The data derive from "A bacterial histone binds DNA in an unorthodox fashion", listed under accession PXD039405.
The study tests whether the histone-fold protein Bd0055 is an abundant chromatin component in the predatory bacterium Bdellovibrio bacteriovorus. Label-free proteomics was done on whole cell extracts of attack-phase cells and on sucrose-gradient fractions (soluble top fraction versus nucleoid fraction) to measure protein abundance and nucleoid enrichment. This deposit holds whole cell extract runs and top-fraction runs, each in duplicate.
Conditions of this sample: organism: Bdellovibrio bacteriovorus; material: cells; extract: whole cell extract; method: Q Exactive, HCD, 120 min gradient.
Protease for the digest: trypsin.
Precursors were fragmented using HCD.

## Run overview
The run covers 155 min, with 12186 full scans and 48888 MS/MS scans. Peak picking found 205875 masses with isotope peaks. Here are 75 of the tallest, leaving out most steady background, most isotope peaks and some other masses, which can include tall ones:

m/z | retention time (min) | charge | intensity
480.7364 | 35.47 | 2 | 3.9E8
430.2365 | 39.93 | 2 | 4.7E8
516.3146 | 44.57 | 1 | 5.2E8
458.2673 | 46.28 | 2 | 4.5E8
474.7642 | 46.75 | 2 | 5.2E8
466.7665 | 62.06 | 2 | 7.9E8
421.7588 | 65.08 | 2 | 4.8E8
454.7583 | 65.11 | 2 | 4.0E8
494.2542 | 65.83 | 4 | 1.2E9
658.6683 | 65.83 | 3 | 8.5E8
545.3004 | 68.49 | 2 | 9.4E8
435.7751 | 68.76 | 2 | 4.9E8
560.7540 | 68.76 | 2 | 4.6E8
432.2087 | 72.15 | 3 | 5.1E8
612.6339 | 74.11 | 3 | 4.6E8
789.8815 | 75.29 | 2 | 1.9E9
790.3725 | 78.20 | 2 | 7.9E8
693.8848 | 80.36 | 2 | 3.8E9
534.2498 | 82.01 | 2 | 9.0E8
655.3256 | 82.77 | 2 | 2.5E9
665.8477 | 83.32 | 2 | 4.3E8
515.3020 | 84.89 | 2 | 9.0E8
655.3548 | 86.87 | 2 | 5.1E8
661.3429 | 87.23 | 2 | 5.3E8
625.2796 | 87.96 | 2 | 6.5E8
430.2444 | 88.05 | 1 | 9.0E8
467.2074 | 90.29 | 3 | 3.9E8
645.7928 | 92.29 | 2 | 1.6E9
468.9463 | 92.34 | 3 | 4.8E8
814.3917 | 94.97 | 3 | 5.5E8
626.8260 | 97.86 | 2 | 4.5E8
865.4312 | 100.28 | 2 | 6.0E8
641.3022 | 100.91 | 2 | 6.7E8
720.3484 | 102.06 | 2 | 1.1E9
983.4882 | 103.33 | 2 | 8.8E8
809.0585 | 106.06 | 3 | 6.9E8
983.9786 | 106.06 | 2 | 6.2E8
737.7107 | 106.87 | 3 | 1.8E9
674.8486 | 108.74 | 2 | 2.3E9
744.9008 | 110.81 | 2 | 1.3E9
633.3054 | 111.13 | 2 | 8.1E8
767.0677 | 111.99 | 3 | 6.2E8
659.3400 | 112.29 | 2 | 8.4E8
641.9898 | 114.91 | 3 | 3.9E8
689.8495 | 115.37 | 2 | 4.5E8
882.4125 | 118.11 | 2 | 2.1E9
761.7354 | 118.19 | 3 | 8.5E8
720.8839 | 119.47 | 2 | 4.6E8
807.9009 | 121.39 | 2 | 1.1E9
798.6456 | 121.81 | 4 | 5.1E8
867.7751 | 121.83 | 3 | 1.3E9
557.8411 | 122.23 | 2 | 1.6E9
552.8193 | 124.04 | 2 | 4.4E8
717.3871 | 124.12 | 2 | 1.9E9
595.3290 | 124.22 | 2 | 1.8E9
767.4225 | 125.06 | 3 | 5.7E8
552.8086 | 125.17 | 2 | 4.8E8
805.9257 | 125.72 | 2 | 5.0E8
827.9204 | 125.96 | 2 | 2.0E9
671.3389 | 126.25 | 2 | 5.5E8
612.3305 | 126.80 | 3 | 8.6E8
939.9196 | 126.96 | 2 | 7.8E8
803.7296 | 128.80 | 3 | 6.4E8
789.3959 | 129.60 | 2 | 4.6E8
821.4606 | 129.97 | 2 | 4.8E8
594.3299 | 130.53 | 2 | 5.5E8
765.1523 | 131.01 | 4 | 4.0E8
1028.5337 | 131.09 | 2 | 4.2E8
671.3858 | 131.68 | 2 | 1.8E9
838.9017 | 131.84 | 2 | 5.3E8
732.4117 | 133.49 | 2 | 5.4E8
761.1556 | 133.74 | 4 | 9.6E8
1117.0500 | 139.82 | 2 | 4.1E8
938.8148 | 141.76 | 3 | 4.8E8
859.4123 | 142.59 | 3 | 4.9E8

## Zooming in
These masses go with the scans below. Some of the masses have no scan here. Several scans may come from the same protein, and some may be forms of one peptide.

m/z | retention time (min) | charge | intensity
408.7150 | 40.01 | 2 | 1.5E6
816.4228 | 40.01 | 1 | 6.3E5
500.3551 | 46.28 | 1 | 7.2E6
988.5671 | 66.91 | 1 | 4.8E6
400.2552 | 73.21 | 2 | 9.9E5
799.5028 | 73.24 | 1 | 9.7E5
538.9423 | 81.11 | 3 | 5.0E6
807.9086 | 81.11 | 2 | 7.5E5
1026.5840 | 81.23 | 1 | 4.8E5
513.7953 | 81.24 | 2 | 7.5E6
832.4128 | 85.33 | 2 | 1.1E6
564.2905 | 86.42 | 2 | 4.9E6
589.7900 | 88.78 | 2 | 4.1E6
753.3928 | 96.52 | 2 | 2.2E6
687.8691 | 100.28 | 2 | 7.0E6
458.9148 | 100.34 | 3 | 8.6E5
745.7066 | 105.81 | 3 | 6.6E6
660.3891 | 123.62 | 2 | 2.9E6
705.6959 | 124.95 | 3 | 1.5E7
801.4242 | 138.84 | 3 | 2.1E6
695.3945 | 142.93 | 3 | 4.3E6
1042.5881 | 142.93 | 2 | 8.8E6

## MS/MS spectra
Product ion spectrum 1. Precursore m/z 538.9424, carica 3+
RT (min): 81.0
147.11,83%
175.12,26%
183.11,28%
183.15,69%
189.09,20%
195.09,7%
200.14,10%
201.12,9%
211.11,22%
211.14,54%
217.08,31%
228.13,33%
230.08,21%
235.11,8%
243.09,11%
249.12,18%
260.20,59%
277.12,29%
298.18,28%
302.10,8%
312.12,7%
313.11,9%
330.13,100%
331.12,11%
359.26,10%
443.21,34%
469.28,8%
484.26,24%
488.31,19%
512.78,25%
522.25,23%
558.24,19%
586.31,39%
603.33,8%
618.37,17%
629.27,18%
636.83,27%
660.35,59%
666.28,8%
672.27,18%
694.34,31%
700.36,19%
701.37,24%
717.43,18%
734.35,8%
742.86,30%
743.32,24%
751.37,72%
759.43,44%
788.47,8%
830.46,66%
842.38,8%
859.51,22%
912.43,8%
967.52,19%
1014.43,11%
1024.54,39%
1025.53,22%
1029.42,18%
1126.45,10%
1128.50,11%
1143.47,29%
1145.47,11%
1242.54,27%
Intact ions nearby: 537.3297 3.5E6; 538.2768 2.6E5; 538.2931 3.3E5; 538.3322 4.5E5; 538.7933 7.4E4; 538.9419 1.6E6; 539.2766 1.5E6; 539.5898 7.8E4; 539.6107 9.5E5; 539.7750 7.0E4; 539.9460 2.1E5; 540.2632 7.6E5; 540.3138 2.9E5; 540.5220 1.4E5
Best hit: INDTFGHAVGDEVIK
Match probability: 0.99
Other contenders: none found
Protein: diguanylate cyclase (Bd3766, Q6MGZ9)
Ions assigned: 147.11 is y1, 189.09 is int DT-CO, 195.09 is int GH, 200.14 is a2, 211.11 is b2-NH3, 217.08 is int DT, 228.13 is b2, 230.08 is int ND, 249.12 is int TF, 260.20 is y2, 302.10 is int GDE, 313.11 is int NDT-H2O, 331.12 is int NDT, 359.26 is y3, 484.26 is y9^2, 488.31 is y4, 512.78 is y10^2, 586.31 is y11^2, 603.33 is y5, 636.83 is y12^2, 660.35 is y6, 694.34 is y13^2, 742.86 is y14-NH3^2, 751.37 is y14^2, 759.43 is y7, 830.46 is y8, 967.52 is y9, 1024.54 is y10

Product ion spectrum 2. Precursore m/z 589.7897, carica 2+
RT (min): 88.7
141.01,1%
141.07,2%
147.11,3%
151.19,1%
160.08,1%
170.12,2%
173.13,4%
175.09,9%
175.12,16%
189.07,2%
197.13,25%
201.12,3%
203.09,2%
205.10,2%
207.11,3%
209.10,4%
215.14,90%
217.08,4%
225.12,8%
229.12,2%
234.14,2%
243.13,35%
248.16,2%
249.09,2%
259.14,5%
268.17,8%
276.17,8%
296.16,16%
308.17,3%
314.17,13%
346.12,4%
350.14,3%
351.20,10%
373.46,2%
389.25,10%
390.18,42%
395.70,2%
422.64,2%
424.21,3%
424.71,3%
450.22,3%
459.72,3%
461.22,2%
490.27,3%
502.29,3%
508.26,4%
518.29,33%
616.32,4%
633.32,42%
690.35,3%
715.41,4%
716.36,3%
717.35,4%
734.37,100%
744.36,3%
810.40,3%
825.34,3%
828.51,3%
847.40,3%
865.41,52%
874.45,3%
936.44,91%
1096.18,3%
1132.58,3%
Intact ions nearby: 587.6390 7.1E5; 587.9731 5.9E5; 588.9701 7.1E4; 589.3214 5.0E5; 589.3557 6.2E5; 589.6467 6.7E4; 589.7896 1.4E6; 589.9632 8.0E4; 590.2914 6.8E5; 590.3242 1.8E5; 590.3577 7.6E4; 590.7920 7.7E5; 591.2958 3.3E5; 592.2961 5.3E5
Best hit: ELAMTDELTR
Match probability: 0.99
Other contenders: none found
Protein: diguanylate cyclase (Bd3766, Q6MGZ9)
Ions assigned: 175.09 is int AM-CO, 175.12 is y1, 203.09 is int AM, 215.14 is a2, 217.08 is int TD, 225.12 is b2-H2O, 243.13 is b2, 259.14 is y2-NH3, 276.17 is y2, 296.16 is b3-H2O, 314.17 is b3, 346.12 is int TDE, 389.25 is y3, 424.21 is y7-H2O^2, 459.72 is y8-H2O^2, 518.29 is y4, 633.32 is y5, 734.37 is y6, 847.40 is y7-H2O, 865.41 is y7, 936.44 is y8

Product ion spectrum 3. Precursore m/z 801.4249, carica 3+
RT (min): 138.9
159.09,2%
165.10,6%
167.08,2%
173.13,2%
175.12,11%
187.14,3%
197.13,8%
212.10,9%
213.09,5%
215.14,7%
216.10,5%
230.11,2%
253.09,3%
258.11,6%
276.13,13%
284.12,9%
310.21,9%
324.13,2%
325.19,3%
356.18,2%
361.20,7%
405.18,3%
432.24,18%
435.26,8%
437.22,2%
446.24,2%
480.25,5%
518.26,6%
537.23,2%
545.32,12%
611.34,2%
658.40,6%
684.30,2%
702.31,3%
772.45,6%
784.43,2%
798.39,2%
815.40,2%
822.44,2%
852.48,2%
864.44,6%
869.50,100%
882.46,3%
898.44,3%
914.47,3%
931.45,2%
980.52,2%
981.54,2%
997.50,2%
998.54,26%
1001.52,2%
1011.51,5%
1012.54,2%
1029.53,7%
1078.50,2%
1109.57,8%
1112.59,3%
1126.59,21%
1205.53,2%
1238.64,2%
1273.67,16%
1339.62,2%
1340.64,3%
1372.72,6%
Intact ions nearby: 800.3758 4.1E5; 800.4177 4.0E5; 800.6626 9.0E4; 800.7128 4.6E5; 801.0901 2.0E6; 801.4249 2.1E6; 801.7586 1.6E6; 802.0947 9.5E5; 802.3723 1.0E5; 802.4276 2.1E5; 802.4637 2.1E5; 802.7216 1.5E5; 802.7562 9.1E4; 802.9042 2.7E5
Best hit: LTLPDAPSSFVFQEPNLLAWR isolated at M+1
Match probability: 0.99
Other contenders: none found
Protein: ABC-type nitrate transporter, ATP-binding protein (nrtC, Q6MLI7)
Ions assigned: 159.09 is Imm-W, 175.12 is y1, 187.14 is a2, 197.13 is b2-H2O, 212.10 is int PN, 213.09 is int PD, 215.14 is b2, 230.11 is int QE-CO, 258.11 is int QE, 276.13 is int FQ, 284.12 is int PDA, 310.21 is b3-H2O, 325.19 is int PNL, 361.20 is y2, 405.18 is int FQE, 432.24 is y3, 435.26 is y7^2, 518.26 is int PSSFV, 545.32 is y4, 611.34 is b6, 658.40 is y5, 772.45 is y6, 852.48 is y7-NH3, 864.44 is b9-H2O, 869.50 is y7, 882.46 is b9, 998.54 is y8, 1011.51 is b10-H2O, 1029.53 is b10, 1109.57 is y9-NH3, 1126.59 is y9, 1273.67 is y10, 1372.72 is y11

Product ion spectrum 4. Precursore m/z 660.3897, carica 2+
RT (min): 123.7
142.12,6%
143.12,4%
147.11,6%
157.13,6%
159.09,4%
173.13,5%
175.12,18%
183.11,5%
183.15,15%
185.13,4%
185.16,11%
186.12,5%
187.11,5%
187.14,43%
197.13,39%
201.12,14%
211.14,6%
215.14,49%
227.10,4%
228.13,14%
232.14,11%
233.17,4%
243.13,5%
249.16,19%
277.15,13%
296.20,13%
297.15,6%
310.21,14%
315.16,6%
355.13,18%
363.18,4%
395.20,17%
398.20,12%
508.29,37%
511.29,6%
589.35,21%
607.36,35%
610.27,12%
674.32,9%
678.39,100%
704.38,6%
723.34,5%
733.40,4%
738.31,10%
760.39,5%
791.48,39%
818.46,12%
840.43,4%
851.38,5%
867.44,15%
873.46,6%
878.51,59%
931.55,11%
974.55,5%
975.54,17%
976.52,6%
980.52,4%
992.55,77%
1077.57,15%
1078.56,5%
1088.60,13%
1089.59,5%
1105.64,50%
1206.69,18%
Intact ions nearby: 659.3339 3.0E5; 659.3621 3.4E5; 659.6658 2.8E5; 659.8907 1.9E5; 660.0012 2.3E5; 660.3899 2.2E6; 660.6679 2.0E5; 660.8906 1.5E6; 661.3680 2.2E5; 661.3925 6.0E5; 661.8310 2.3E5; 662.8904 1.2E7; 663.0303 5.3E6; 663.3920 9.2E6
Best hit: ITLNSIAVLYGR
Match probability: 0.99
Other contenders: none found
Protein: diguanylate cyclase (Bd3766, Q6MGZ9)
Ions assigned: 157.13 is int IA-CO, 173.13 is int SI-CO, 175.12 is y1, 183.11 is int SI-H2O, 185.13 is int IA, 187.14 is a2, 197.13 is b2-H2O, 201.12 is int SI, 215.14 is b2, 228.13 is int LN, 232.14 is y2, 249.16 is int LY-CO, 277.15 is int LY, 297.15 is int LNS-H2O, 310.21 is b3-H2O, 315.16 is int LNS, 395.20 is y3, 508.29 is y4, 511.29 is b5-H2O, 607.36 is y5, 678.39 is y6, 791.48 is y7, 878.51 is y8, 974.55 is y9-H2O, 992.55 is y9, 1088.60 is y10-NH3, 1105.64 is y10, 1206.69 is y11
Likely also present: IEPLYDGPLFR, charge 2, m/z 660.35; its peaks: 243.13 is b2, 589.35 is y5, 704.38 is y6, 867.44 is y7, 980.52 is y8, 1077.57 is y9

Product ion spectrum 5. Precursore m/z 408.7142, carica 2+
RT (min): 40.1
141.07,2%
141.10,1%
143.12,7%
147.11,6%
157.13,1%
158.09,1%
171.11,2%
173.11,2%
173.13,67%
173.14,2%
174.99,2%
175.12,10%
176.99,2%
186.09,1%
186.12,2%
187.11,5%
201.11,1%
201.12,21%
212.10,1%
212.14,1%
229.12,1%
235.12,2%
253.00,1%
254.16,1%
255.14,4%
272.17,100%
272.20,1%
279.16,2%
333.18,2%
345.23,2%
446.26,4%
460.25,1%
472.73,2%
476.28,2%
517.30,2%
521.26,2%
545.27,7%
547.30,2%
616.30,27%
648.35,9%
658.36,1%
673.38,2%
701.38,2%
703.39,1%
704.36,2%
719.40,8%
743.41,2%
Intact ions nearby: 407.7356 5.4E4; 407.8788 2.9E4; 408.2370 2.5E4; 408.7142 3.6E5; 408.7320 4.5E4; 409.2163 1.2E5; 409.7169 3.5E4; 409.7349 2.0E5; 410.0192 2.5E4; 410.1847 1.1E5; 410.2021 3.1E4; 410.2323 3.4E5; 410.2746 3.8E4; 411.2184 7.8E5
Best hit: SLAGTDPR
Match probability: 0.95
Other contenders: none found
Protein: diguanylate cyclase (Bd3766, Q6MGZ9)
Ions assigned: 158.09 is y1-NH3, 173.13 is a2, 175.12 is y1, 201.12 is b2, 254.16 is y2-H2O, 255.14 is y2-NH3, 272.17 is y2, 545.27 is y5, 616.30 is y6

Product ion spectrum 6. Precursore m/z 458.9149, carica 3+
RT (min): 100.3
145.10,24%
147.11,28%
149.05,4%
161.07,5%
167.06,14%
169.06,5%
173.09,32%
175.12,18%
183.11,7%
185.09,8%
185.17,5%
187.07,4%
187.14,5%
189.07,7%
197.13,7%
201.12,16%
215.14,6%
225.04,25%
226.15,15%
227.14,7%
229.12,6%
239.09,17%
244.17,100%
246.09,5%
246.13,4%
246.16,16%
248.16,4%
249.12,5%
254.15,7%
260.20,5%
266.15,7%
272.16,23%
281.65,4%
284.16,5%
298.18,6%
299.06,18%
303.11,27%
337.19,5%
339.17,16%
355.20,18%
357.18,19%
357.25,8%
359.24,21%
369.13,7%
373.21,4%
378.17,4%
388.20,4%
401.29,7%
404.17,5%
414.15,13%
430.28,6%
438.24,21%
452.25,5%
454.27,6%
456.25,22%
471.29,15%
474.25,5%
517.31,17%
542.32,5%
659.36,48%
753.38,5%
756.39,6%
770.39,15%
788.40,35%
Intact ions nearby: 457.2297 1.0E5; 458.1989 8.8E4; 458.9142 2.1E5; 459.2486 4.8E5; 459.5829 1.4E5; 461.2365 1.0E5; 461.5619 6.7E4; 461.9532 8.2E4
Best hit: TAVTTLEGMNLPK
Match probability: 0.99
Other contenders: none found
Protein: diguanylate cyclase (Bd3766, Q6MGZ9)
Ions assigned: 145.10 is a2, 147.11 is y1, 161.07 is int GM-CO, 169.06 is int EG-H2O, 173.09 is b2, 183.11 is int VT-H2O, 187.07 is int EG, 187.14 is int TL-CO, 189.07 is int GM, 197.13 is int TL-H2O, 201.12 is int VT, 215.14 is int TL, 226.15 is y2-H2O, 227.14 is y2-NH3, 244.17 is y2, 246.09 is int MN, 254.15 is b3-H2O, 272.16 is b3, 303.11 is int GMN, 355.20 is b4-H2O, 357.25 is y3, 373.21 is b4, 454.27 is y4-NH3, 456.25 is b5-H2O, 471.29 is y4, 474.25 is b5, 659.36 is y6, 770.39 is y7-H2O, 788.40 is y7

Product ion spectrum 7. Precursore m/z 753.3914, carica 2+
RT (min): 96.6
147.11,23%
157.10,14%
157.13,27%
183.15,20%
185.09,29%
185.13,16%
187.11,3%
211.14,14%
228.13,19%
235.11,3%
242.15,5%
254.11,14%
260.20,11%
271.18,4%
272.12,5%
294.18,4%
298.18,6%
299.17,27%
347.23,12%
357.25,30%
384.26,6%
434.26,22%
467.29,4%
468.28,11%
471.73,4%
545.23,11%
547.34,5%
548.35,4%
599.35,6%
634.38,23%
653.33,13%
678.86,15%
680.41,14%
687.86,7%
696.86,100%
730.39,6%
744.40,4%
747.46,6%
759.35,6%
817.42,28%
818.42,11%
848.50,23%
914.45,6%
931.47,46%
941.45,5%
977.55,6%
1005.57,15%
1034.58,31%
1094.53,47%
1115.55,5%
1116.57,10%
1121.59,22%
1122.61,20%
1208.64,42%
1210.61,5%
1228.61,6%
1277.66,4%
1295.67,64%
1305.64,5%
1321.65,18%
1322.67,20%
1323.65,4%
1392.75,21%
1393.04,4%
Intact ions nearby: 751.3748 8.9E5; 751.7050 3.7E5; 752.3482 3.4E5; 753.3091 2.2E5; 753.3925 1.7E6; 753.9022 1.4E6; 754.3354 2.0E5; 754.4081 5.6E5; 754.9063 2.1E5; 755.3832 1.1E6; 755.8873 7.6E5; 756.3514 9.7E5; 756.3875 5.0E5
Best hit: ALGGLYNSMNQPLK
Match probability: 0.99
Other contenders: none found
Protein: diguanylate cyclase (Bd3766, Q6MGZ9)
Ions assigned: 147.11 is y1, 157.13 is a2, 185.13 is b2, 228.13 is int LGG, 242.15 is b3, 260.20 is y2, 271.18 is a4, 299.17 is b4, 357.25 is y3, 467.29 is y4-H2O, 468.28 is y4-NH3, 599.35 is y5, 730.39 is y6, 817.42 is y7, 914.45 is y8-NH3, 931.47 is y8, 1094.53 is y9, 1321.65 is y12
Likely also present: IPSSSGETLSLSSLK, charge 2, m/z 753.41; its peaks: 211.14 is b2, 298.18 is b3, 347.23 is y3, 434.26 is y4, 634.38 is y6, 747.46 is y7, 759.35 is b8, 848.50 is y8, 977.55 is y9, 1034.58 is y10, 1208.64 is y12, 1295.67 is y13

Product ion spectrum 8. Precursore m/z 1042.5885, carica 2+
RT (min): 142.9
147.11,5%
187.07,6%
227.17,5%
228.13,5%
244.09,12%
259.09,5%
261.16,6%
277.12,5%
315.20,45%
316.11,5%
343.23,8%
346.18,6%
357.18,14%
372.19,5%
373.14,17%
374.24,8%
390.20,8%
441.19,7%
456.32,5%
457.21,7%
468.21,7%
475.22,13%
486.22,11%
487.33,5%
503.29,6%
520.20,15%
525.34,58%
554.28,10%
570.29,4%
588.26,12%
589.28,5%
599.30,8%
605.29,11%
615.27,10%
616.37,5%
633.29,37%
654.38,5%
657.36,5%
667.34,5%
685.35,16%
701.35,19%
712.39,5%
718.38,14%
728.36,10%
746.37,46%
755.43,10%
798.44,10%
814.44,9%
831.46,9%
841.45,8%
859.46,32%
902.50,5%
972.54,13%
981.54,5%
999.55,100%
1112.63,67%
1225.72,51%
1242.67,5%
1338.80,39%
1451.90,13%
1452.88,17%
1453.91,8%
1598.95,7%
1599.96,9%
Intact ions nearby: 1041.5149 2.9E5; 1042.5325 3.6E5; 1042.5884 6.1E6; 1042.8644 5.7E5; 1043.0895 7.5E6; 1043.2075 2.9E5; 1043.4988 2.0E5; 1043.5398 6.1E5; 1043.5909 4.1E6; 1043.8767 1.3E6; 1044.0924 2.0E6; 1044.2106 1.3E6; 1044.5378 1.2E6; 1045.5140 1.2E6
Best hit: IGGEEFLLILPFTEPLPAK
Match probability: 0.99
Other contenders: none found
Protein: diguanylate cyclase (Bd3766, Q6MGZ9)
Ions assigned: 147.11 is y1, 187.07 is int GE, 227.17 is int LL, 228.13 is b3, 244.09 is int GGE, 259.09 is int EE, 261.16 is int FL, 277.12 is int EF, 315.20 is y3, 316.11 is int GEE, 346.18 is int PFT, 357.18 is b4, 372.19 is int EFL-H2O, 373.14 is int GGEE, 374.24 is int FLL, 390.20 is int EFL, 468.21 is b5-H2O, 486.22 is b5, 487.33 is int FLLI, 503.29 is int EFLL, 525.34 is y5, 605.29 is a6, 615.27 is b6-H2O, 633.29 is b6, 654.38 is y6, 685.35 is int PFTEPL, 718.38 is a7, 728.36 is b7-H2O, 746.37 is b7, 755.43 is y7, 831.46 is a8, 841.45 is b8-H2O, 859.46 is b8, 902.50 is y8, 972.54 is b9, 981.54 is y9-H2O, 999.55 is y9, 1112.63 is y10, 1225.72 is y11, 1338.80 is y12, 1451.90 is y13, 1598.95 is y14, 1599.96 is y14 isotope

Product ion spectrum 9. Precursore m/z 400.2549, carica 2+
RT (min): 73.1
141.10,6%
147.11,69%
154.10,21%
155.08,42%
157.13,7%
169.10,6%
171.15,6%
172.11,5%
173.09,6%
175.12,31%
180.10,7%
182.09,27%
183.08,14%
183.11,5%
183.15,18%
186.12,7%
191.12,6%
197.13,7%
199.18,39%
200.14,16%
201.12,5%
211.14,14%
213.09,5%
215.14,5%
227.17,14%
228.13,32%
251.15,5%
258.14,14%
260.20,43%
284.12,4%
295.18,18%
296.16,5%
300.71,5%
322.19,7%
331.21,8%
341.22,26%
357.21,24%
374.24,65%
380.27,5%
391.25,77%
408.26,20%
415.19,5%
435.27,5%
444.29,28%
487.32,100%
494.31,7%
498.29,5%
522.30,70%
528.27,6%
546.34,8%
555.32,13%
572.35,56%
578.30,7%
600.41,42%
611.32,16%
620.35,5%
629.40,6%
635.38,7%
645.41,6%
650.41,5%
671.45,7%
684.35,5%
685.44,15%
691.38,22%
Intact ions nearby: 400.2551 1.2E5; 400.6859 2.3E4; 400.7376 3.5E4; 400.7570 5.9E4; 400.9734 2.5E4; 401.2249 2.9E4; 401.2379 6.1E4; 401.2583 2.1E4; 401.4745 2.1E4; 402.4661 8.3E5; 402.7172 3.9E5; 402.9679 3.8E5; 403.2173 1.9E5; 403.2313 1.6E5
Best hit: QALLNLK
Match probability: 0.99
Other contenders: none found
Protein: diguanylate cyclase (Bd3766, Q6MGZ9)
Ions assigned: 147.11 is y1, 172.11 is a2, 182.09 is b2-H2O, 183.08 is b2-NH3, 199.18 is int LL-CO, 200.14 is int LN-CO, 227.17 is int LL, 228.13 is int LN, 260.20 is y2, 295.18 is b3-H2O, 296.16 is b3-NH3, 300.71 is y5^2, 341.22 is int LLN, 357.21 is y3-NH3, 374.24 is y3, 391.25 is precursor-H2O^2, 408.26 is b4-H2O, 487.32 is y4, 522.30 is b5-H2O, 600.41 is y5, 635.38 is b6-H2O, 671.45 is y6

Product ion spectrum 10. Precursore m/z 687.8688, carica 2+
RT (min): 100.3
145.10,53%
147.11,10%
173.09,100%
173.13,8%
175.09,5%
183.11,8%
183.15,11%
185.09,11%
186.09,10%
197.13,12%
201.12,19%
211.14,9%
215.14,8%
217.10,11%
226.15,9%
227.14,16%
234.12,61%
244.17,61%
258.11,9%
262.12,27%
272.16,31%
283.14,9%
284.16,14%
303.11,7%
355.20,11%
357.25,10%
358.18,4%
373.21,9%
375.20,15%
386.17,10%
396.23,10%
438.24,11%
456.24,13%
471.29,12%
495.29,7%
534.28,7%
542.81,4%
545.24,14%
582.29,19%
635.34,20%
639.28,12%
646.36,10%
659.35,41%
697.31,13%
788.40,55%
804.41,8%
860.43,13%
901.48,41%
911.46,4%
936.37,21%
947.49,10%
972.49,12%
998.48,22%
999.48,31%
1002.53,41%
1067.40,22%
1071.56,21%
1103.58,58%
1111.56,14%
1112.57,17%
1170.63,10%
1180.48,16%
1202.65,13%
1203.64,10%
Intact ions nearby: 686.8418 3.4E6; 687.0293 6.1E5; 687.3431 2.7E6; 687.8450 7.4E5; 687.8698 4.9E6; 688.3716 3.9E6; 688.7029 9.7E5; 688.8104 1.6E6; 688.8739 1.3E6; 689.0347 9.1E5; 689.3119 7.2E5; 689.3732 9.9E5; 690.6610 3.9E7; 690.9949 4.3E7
Same neutral mass as scan 6, in a different charge state and at about the same time. Shared peaks include that scan's b3, b4, y1, y2, y3, y4, y6 and y7.
Best hit: TAVTTLEGMNLPK
Match probability: 0.99
Other contenders: none found
Protein: diguanylate cyclase (Bd3766, Q6MGZ9)
Ions assigned: 145.10 is a2, 147.11 is y1, 173.09 is b2, 173.13 is int VT-CO, 183.11 is int VT-H2O, 183.15 is int LP-CO, 197.13 is int TL-H2O, 201.12 is int VT, 211.14 is int LP, 215.14 is int TL, 226.15 is y2-H2O, 227.14 is y2-NH3, 244.17 is y2, 272.16 is b3, 303.11 is int GMN, 355.20 is b4-H2O, 357.25 is y3, 373.21 is b4, 456.24 is b5-H2O, 471.29 is y4, 659.35 is y6, 788.40 is y7, 901.48 is y8, 1002.53 is y9, 1103.58 is y10, 1202.65 is y11
Likely also present: AGEQIPGGALVVASHPEYIR, charge 3, m/z 688.70; its peaks: 258.11 is b3, 386.17 is b4, 972.49 is y8, 1071.56 is y9, 1170.63 is y10

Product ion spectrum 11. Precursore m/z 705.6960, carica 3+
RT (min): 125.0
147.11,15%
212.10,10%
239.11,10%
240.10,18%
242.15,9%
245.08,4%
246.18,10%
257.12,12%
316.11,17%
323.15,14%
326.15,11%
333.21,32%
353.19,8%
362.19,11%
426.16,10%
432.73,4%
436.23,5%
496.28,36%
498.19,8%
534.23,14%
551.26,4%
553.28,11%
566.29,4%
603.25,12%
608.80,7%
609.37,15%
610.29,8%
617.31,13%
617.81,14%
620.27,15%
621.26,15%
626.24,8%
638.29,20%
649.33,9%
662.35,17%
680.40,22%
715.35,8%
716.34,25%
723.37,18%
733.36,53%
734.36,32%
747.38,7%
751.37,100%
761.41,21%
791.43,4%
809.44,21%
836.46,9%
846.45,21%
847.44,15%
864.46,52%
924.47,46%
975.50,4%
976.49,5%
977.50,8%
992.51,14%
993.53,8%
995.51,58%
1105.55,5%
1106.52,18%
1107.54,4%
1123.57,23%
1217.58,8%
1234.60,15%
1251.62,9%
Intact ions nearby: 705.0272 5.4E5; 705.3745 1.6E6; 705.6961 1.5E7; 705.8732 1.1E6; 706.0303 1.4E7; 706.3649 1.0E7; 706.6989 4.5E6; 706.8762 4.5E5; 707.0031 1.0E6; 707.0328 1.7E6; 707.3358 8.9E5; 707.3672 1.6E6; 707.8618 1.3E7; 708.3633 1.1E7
Best hit: QGHIDSLIQQADEALYSVK
Match probability: 0.99
Other contenders: none found
Protein: diguanylate cyclase (Bd3766, Q6MGZ9)
Ions assigned: 147.11 is y1, 242.15 is int IQ, 245.08 is int DE, 246.18 is y2, 257.12 is int QQ, 316.11 is int ADE, 323.15 is b3, 333.21 is y3, 432.73 is b8^2, 436.23 is b4, 496.28 is y4, 534.23 is b5-NH3, 551.26 is b5, 553.28 is y10-H2O^2, 610.29 is a6, 617.31 is y11-H2O^2, 617.81 is y11-H2O^2 isotope, 620.27 is b6-H2O, 621.26 is b6-NH3, 638.29 is b6, 680.40 is y6, 733.36 is b7-H2O, 751.37 is b7, 791.43 is y7-H2O, 809.44 is y7, 836.46 is a8, 846.45 is b8-H2O, 847.44 is b8-NH3, 864.46 is b8, 924.47 is y8, 977.50 is y9-H2O, 992.51 is b9, 995.51 is y9, 1105.55 is y10-H2O, 1123.57 is y10, 1234.60 is y11-NH3, 1251.62 is y11

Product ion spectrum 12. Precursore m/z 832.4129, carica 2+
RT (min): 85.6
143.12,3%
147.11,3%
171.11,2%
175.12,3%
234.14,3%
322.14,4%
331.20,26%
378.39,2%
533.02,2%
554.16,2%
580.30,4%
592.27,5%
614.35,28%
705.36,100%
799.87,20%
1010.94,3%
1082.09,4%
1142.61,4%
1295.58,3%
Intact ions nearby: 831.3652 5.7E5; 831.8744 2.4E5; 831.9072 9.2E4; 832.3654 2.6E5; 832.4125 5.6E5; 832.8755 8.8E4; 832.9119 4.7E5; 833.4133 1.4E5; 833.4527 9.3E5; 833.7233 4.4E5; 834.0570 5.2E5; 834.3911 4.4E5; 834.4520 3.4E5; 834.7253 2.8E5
Best hit: TGYEAENVSVPSVPSK
Match probability: 0.90
Other contenders: none found
Protein: Uncharacterized protein (Bd1743, Q6MM95)
Ions assigned: 147.11 is y1, 234.14 is y2, 322.14 is b3, 331.20 is y3, 614.35 is y6, 1142.61 is y11

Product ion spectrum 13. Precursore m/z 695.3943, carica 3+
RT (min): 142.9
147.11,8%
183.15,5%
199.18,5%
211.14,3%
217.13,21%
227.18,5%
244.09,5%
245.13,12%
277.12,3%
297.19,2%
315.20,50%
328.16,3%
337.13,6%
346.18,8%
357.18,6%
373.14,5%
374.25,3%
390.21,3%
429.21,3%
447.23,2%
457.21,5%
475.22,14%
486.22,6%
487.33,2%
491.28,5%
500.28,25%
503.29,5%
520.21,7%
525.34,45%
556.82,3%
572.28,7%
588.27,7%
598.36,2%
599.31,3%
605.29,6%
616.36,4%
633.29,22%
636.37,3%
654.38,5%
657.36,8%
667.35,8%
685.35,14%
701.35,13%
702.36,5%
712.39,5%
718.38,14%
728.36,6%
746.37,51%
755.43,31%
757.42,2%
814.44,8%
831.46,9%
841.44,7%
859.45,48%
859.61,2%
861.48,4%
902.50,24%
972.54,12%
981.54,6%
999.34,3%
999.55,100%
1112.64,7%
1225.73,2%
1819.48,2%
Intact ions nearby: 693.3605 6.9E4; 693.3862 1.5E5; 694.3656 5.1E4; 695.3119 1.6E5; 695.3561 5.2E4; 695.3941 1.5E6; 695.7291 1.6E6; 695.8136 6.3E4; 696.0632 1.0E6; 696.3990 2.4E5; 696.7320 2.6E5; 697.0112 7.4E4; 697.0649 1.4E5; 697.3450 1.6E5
The same neutral mass as scan 8, in a different charge state and at about the same time. The peaks in common include scan 8's y1, y3, y5, y6, y7, y8, y9 and y10.
Best hit: IGGEEFLLILPFTEPLPAK
Match probability: 0.99
Other contenders: none found
Protein: diguanylate cyclase (Bd3766, Q6MGZ9)
Ions assigned: 147.11 is y1, 183.15 is int LP-CO, 199.18 is int LL-CO, 211.14 is int LP, 217.13 is int PF-CO, 227.18 is int LL, 244.09 is int GGE, 245.13 is int PF, 277.12 is int EF, 297.19 is y3-H2O, 315.20 is y3, 328.16 is int PFT-H2O, 346.18 is int PFT, 357.18 is b4, 373.14 is int GGEE, 374.25 is int FLL, 475.22 is int PFTE, 486.22 is b5, 487.33 is int FLLI, 491.28 is y9-H2O^2, 500.28 is y9^2, 503.29 is int EFLL, 525.34 is y5, 556.82 is y10^2, 605.29 is a6, 633.29 is b6, 636.37 is y6-H2O, 654.38 is y6, 685.35 is int PFTEPL, 718.38 is a7, 728.36 is b7-H2O, 746.37 is b7, 755.43 is y7, 831.46 is a8, 841.44 is b8-H2O, 859.45 is b8, 902.50 is y8, 972.54 is b9, 981.54 is y9-H2O, 999.55 is y9, 1112.64 is y10

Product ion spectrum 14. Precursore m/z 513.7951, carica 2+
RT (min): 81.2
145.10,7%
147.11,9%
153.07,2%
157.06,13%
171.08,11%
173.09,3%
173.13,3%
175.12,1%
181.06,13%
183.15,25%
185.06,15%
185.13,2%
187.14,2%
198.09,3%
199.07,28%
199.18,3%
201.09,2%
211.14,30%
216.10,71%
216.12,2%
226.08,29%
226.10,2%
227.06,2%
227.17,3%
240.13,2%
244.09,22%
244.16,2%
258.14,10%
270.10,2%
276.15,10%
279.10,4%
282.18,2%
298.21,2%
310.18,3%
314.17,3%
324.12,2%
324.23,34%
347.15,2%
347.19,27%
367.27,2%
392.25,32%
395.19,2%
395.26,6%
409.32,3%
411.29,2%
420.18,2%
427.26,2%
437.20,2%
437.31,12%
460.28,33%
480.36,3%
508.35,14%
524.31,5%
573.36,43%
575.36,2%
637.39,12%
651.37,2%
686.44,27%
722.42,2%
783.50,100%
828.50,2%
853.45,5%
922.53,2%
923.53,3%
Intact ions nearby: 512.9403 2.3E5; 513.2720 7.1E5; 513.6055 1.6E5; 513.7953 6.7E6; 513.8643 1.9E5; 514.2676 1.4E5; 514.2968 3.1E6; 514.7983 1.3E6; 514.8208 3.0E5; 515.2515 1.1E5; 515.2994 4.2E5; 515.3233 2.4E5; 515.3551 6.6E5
Best hit: NEPLLLAEK
Match probability: 0.99
Other contenders: none found
Protein: diguanylate cyclase (Bd3766, Q6MGZ9)
Ions assigned: 147.11 is y1, 173.09 is int AE-CO, 183.15 is int PL-CO, 185.13 is int LA, 199.18 is int LL-CO, 201.09 is int AE, 211.14 is int PL, 216.10 is a2, 226.08 is b2-H2O, 227.06 is b2-NH3, 227.17 is int LL, 244.09 is b2, 258.14 is y2-H2O, 276.15 is y2, 298.21 is int LLA, 314.17 is int LAE, 324.12 is b3-NH3, 324.23 is int PLL, 347.19 is y3, 392.25 is y7^2, 411.29 is int LLLA, 427.26 is int LLAE, 437.20 is b4-NH3, 437.31 is int PLLL, 460.28 is y4, 508.35 is int PLLLA, 573.36 is y5, 637.39 is int PLLLAE, 686.44 is y6, 783.50 is y7

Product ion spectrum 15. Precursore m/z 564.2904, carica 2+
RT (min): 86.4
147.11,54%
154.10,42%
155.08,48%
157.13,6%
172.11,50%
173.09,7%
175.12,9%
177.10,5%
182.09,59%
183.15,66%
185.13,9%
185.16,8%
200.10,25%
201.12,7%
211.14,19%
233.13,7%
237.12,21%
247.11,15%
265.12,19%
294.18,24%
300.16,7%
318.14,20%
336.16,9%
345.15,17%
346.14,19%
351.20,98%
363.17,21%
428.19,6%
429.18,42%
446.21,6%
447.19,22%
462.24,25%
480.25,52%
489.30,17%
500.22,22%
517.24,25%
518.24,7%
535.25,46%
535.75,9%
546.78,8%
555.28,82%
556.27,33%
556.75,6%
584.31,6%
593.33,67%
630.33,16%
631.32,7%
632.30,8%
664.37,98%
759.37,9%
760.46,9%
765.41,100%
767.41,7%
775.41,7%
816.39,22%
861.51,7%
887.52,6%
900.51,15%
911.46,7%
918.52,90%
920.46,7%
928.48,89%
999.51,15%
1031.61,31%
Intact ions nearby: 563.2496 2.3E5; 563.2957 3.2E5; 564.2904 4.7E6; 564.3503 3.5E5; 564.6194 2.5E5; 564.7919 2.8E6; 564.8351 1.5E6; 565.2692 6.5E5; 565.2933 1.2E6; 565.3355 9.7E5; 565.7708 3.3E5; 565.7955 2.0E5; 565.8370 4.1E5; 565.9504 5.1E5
Best hit: QAYTALEGFK
Match probability: 0.99
Other contenders: none found
Protein: diguanylate cyclase (Bd3766, Q6MGZ9)
Ions assigned: 147.11 is y1, 155.08 is int TA-H2O, 157.13 is int AL-CO, 172.11 is a2, 173.09 is int TA, 182.09 is b2-H2O, 185.13 is int AL, 200.10 is b2, 237.12 is int YT-CO, 247.11 is int YT-H2O, 265.12 is int YT, 294.18 is y2, 300.16 is int LEG, 318.14 is int AYT-H2O, 336.16 is int AYT, 345.15 is b3-H2O, 346.14 is b3-NH3, 351.20 is y3, 363.17 is b3, 446.21 is b4-H2O, 447.19 is b4-NH3, 462.24 is y4-H2O, 480.25 is y4, 517.24 is b5-H2O, 535.25 is b5, 555.28 is precursor-H2O^2, 593.33 is y5, 630.33 is b6-H2O, 664.37 is y6, 759.37 is b7-H2O, 765.41 is y7, 816.39 is b8-H2O, 928.48 is y8, 999.51 is y9

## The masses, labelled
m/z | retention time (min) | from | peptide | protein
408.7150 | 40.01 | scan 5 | SLAGTDPR | diguanylate cyclase (Q6MGZ9)
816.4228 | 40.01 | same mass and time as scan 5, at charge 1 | SLAGTDPR | diguanylate cyclase (Q6MGZ9)
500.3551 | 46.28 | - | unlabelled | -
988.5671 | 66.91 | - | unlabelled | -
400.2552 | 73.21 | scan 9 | QALLNLK | diguanylate cyclase (Q6MGZ9)
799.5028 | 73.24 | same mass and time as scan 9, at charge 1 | QALLNLK | diguanylate cyclase (Q6MGZ9)
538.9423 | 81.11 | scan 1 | INDTFGHAVGDEVIK | diguanylate cyclase (Q6MGZ9)
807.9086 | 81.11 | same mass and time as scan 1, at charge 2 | INDTFGHAVGDEVIK | diguanylate cyclase (Q6MGZ9)
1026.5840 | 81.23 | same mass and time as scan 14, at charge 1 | NEPLLLAEK | diguanylate cyclase (Q6MGZ9)
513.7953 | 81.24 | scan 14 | NEPLLLAEK | diguanylate cyclase (Q6MGZ9)
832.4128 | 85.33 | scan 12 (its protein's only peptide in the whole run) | TGYEAENVSVPSVPSK | Uncharacterized protein (Q6MM95) (rests on one peptide)
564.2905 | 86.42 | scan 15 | QAYTALEGFK | diguanylate cyclase (Q6MGZ9)
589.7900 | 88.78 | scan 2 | ELAMTDELTR | diguanylate cyclase (Q6MGZ9)
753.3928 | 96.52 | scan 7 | ALGGLYNSMNQPLK | diguanylate cyclase (Q6MGZ9)
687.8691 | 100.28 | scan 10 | TAVTTLEGMNLPK | diguanylate cyclase (Q6MGZ9)
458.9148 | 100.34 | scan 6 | TAVTTLEGMNLPK | diguanylate cyclase (Q6MGZ9)
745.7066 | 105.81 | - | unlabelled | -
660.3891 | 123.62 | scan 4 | ITLNSIAVLYGR | diguanylate cyclase (Q6MGZ9)
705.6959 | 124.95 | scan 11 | QGHIDSLIQQADEALYSVK | diguanylate cyclase (Q6MGZ9)
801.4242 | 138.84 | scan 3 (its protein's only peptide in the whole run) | LTLPDAPSSFVFQEPNLLAWR isolated at M+1 | nrtC (rests on one peptide)
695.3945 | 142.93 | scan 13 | IGGEEFLLILPFTEPLPAK | diguanylate cyclase (Q6MGZ9)
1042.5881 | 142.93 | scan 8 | IGGEEFLLILPFTEPLPAK | diguanylate cyclase (Q6MGZ9)

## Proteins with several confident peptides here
- Scans 1, 2, 4, 5, 6, 7, 8, 9, 10, 11, 13, 14 and 15: 11 peptides of diguanylate cyclase (Bd3766, Q6MGZ9). These scans cover residues 40-47, 63-71, 188-199, 272-285, 292-304, 325-331, 365-374, 459-468, 506-520, 539-557 and 596-614 of its 627 residues.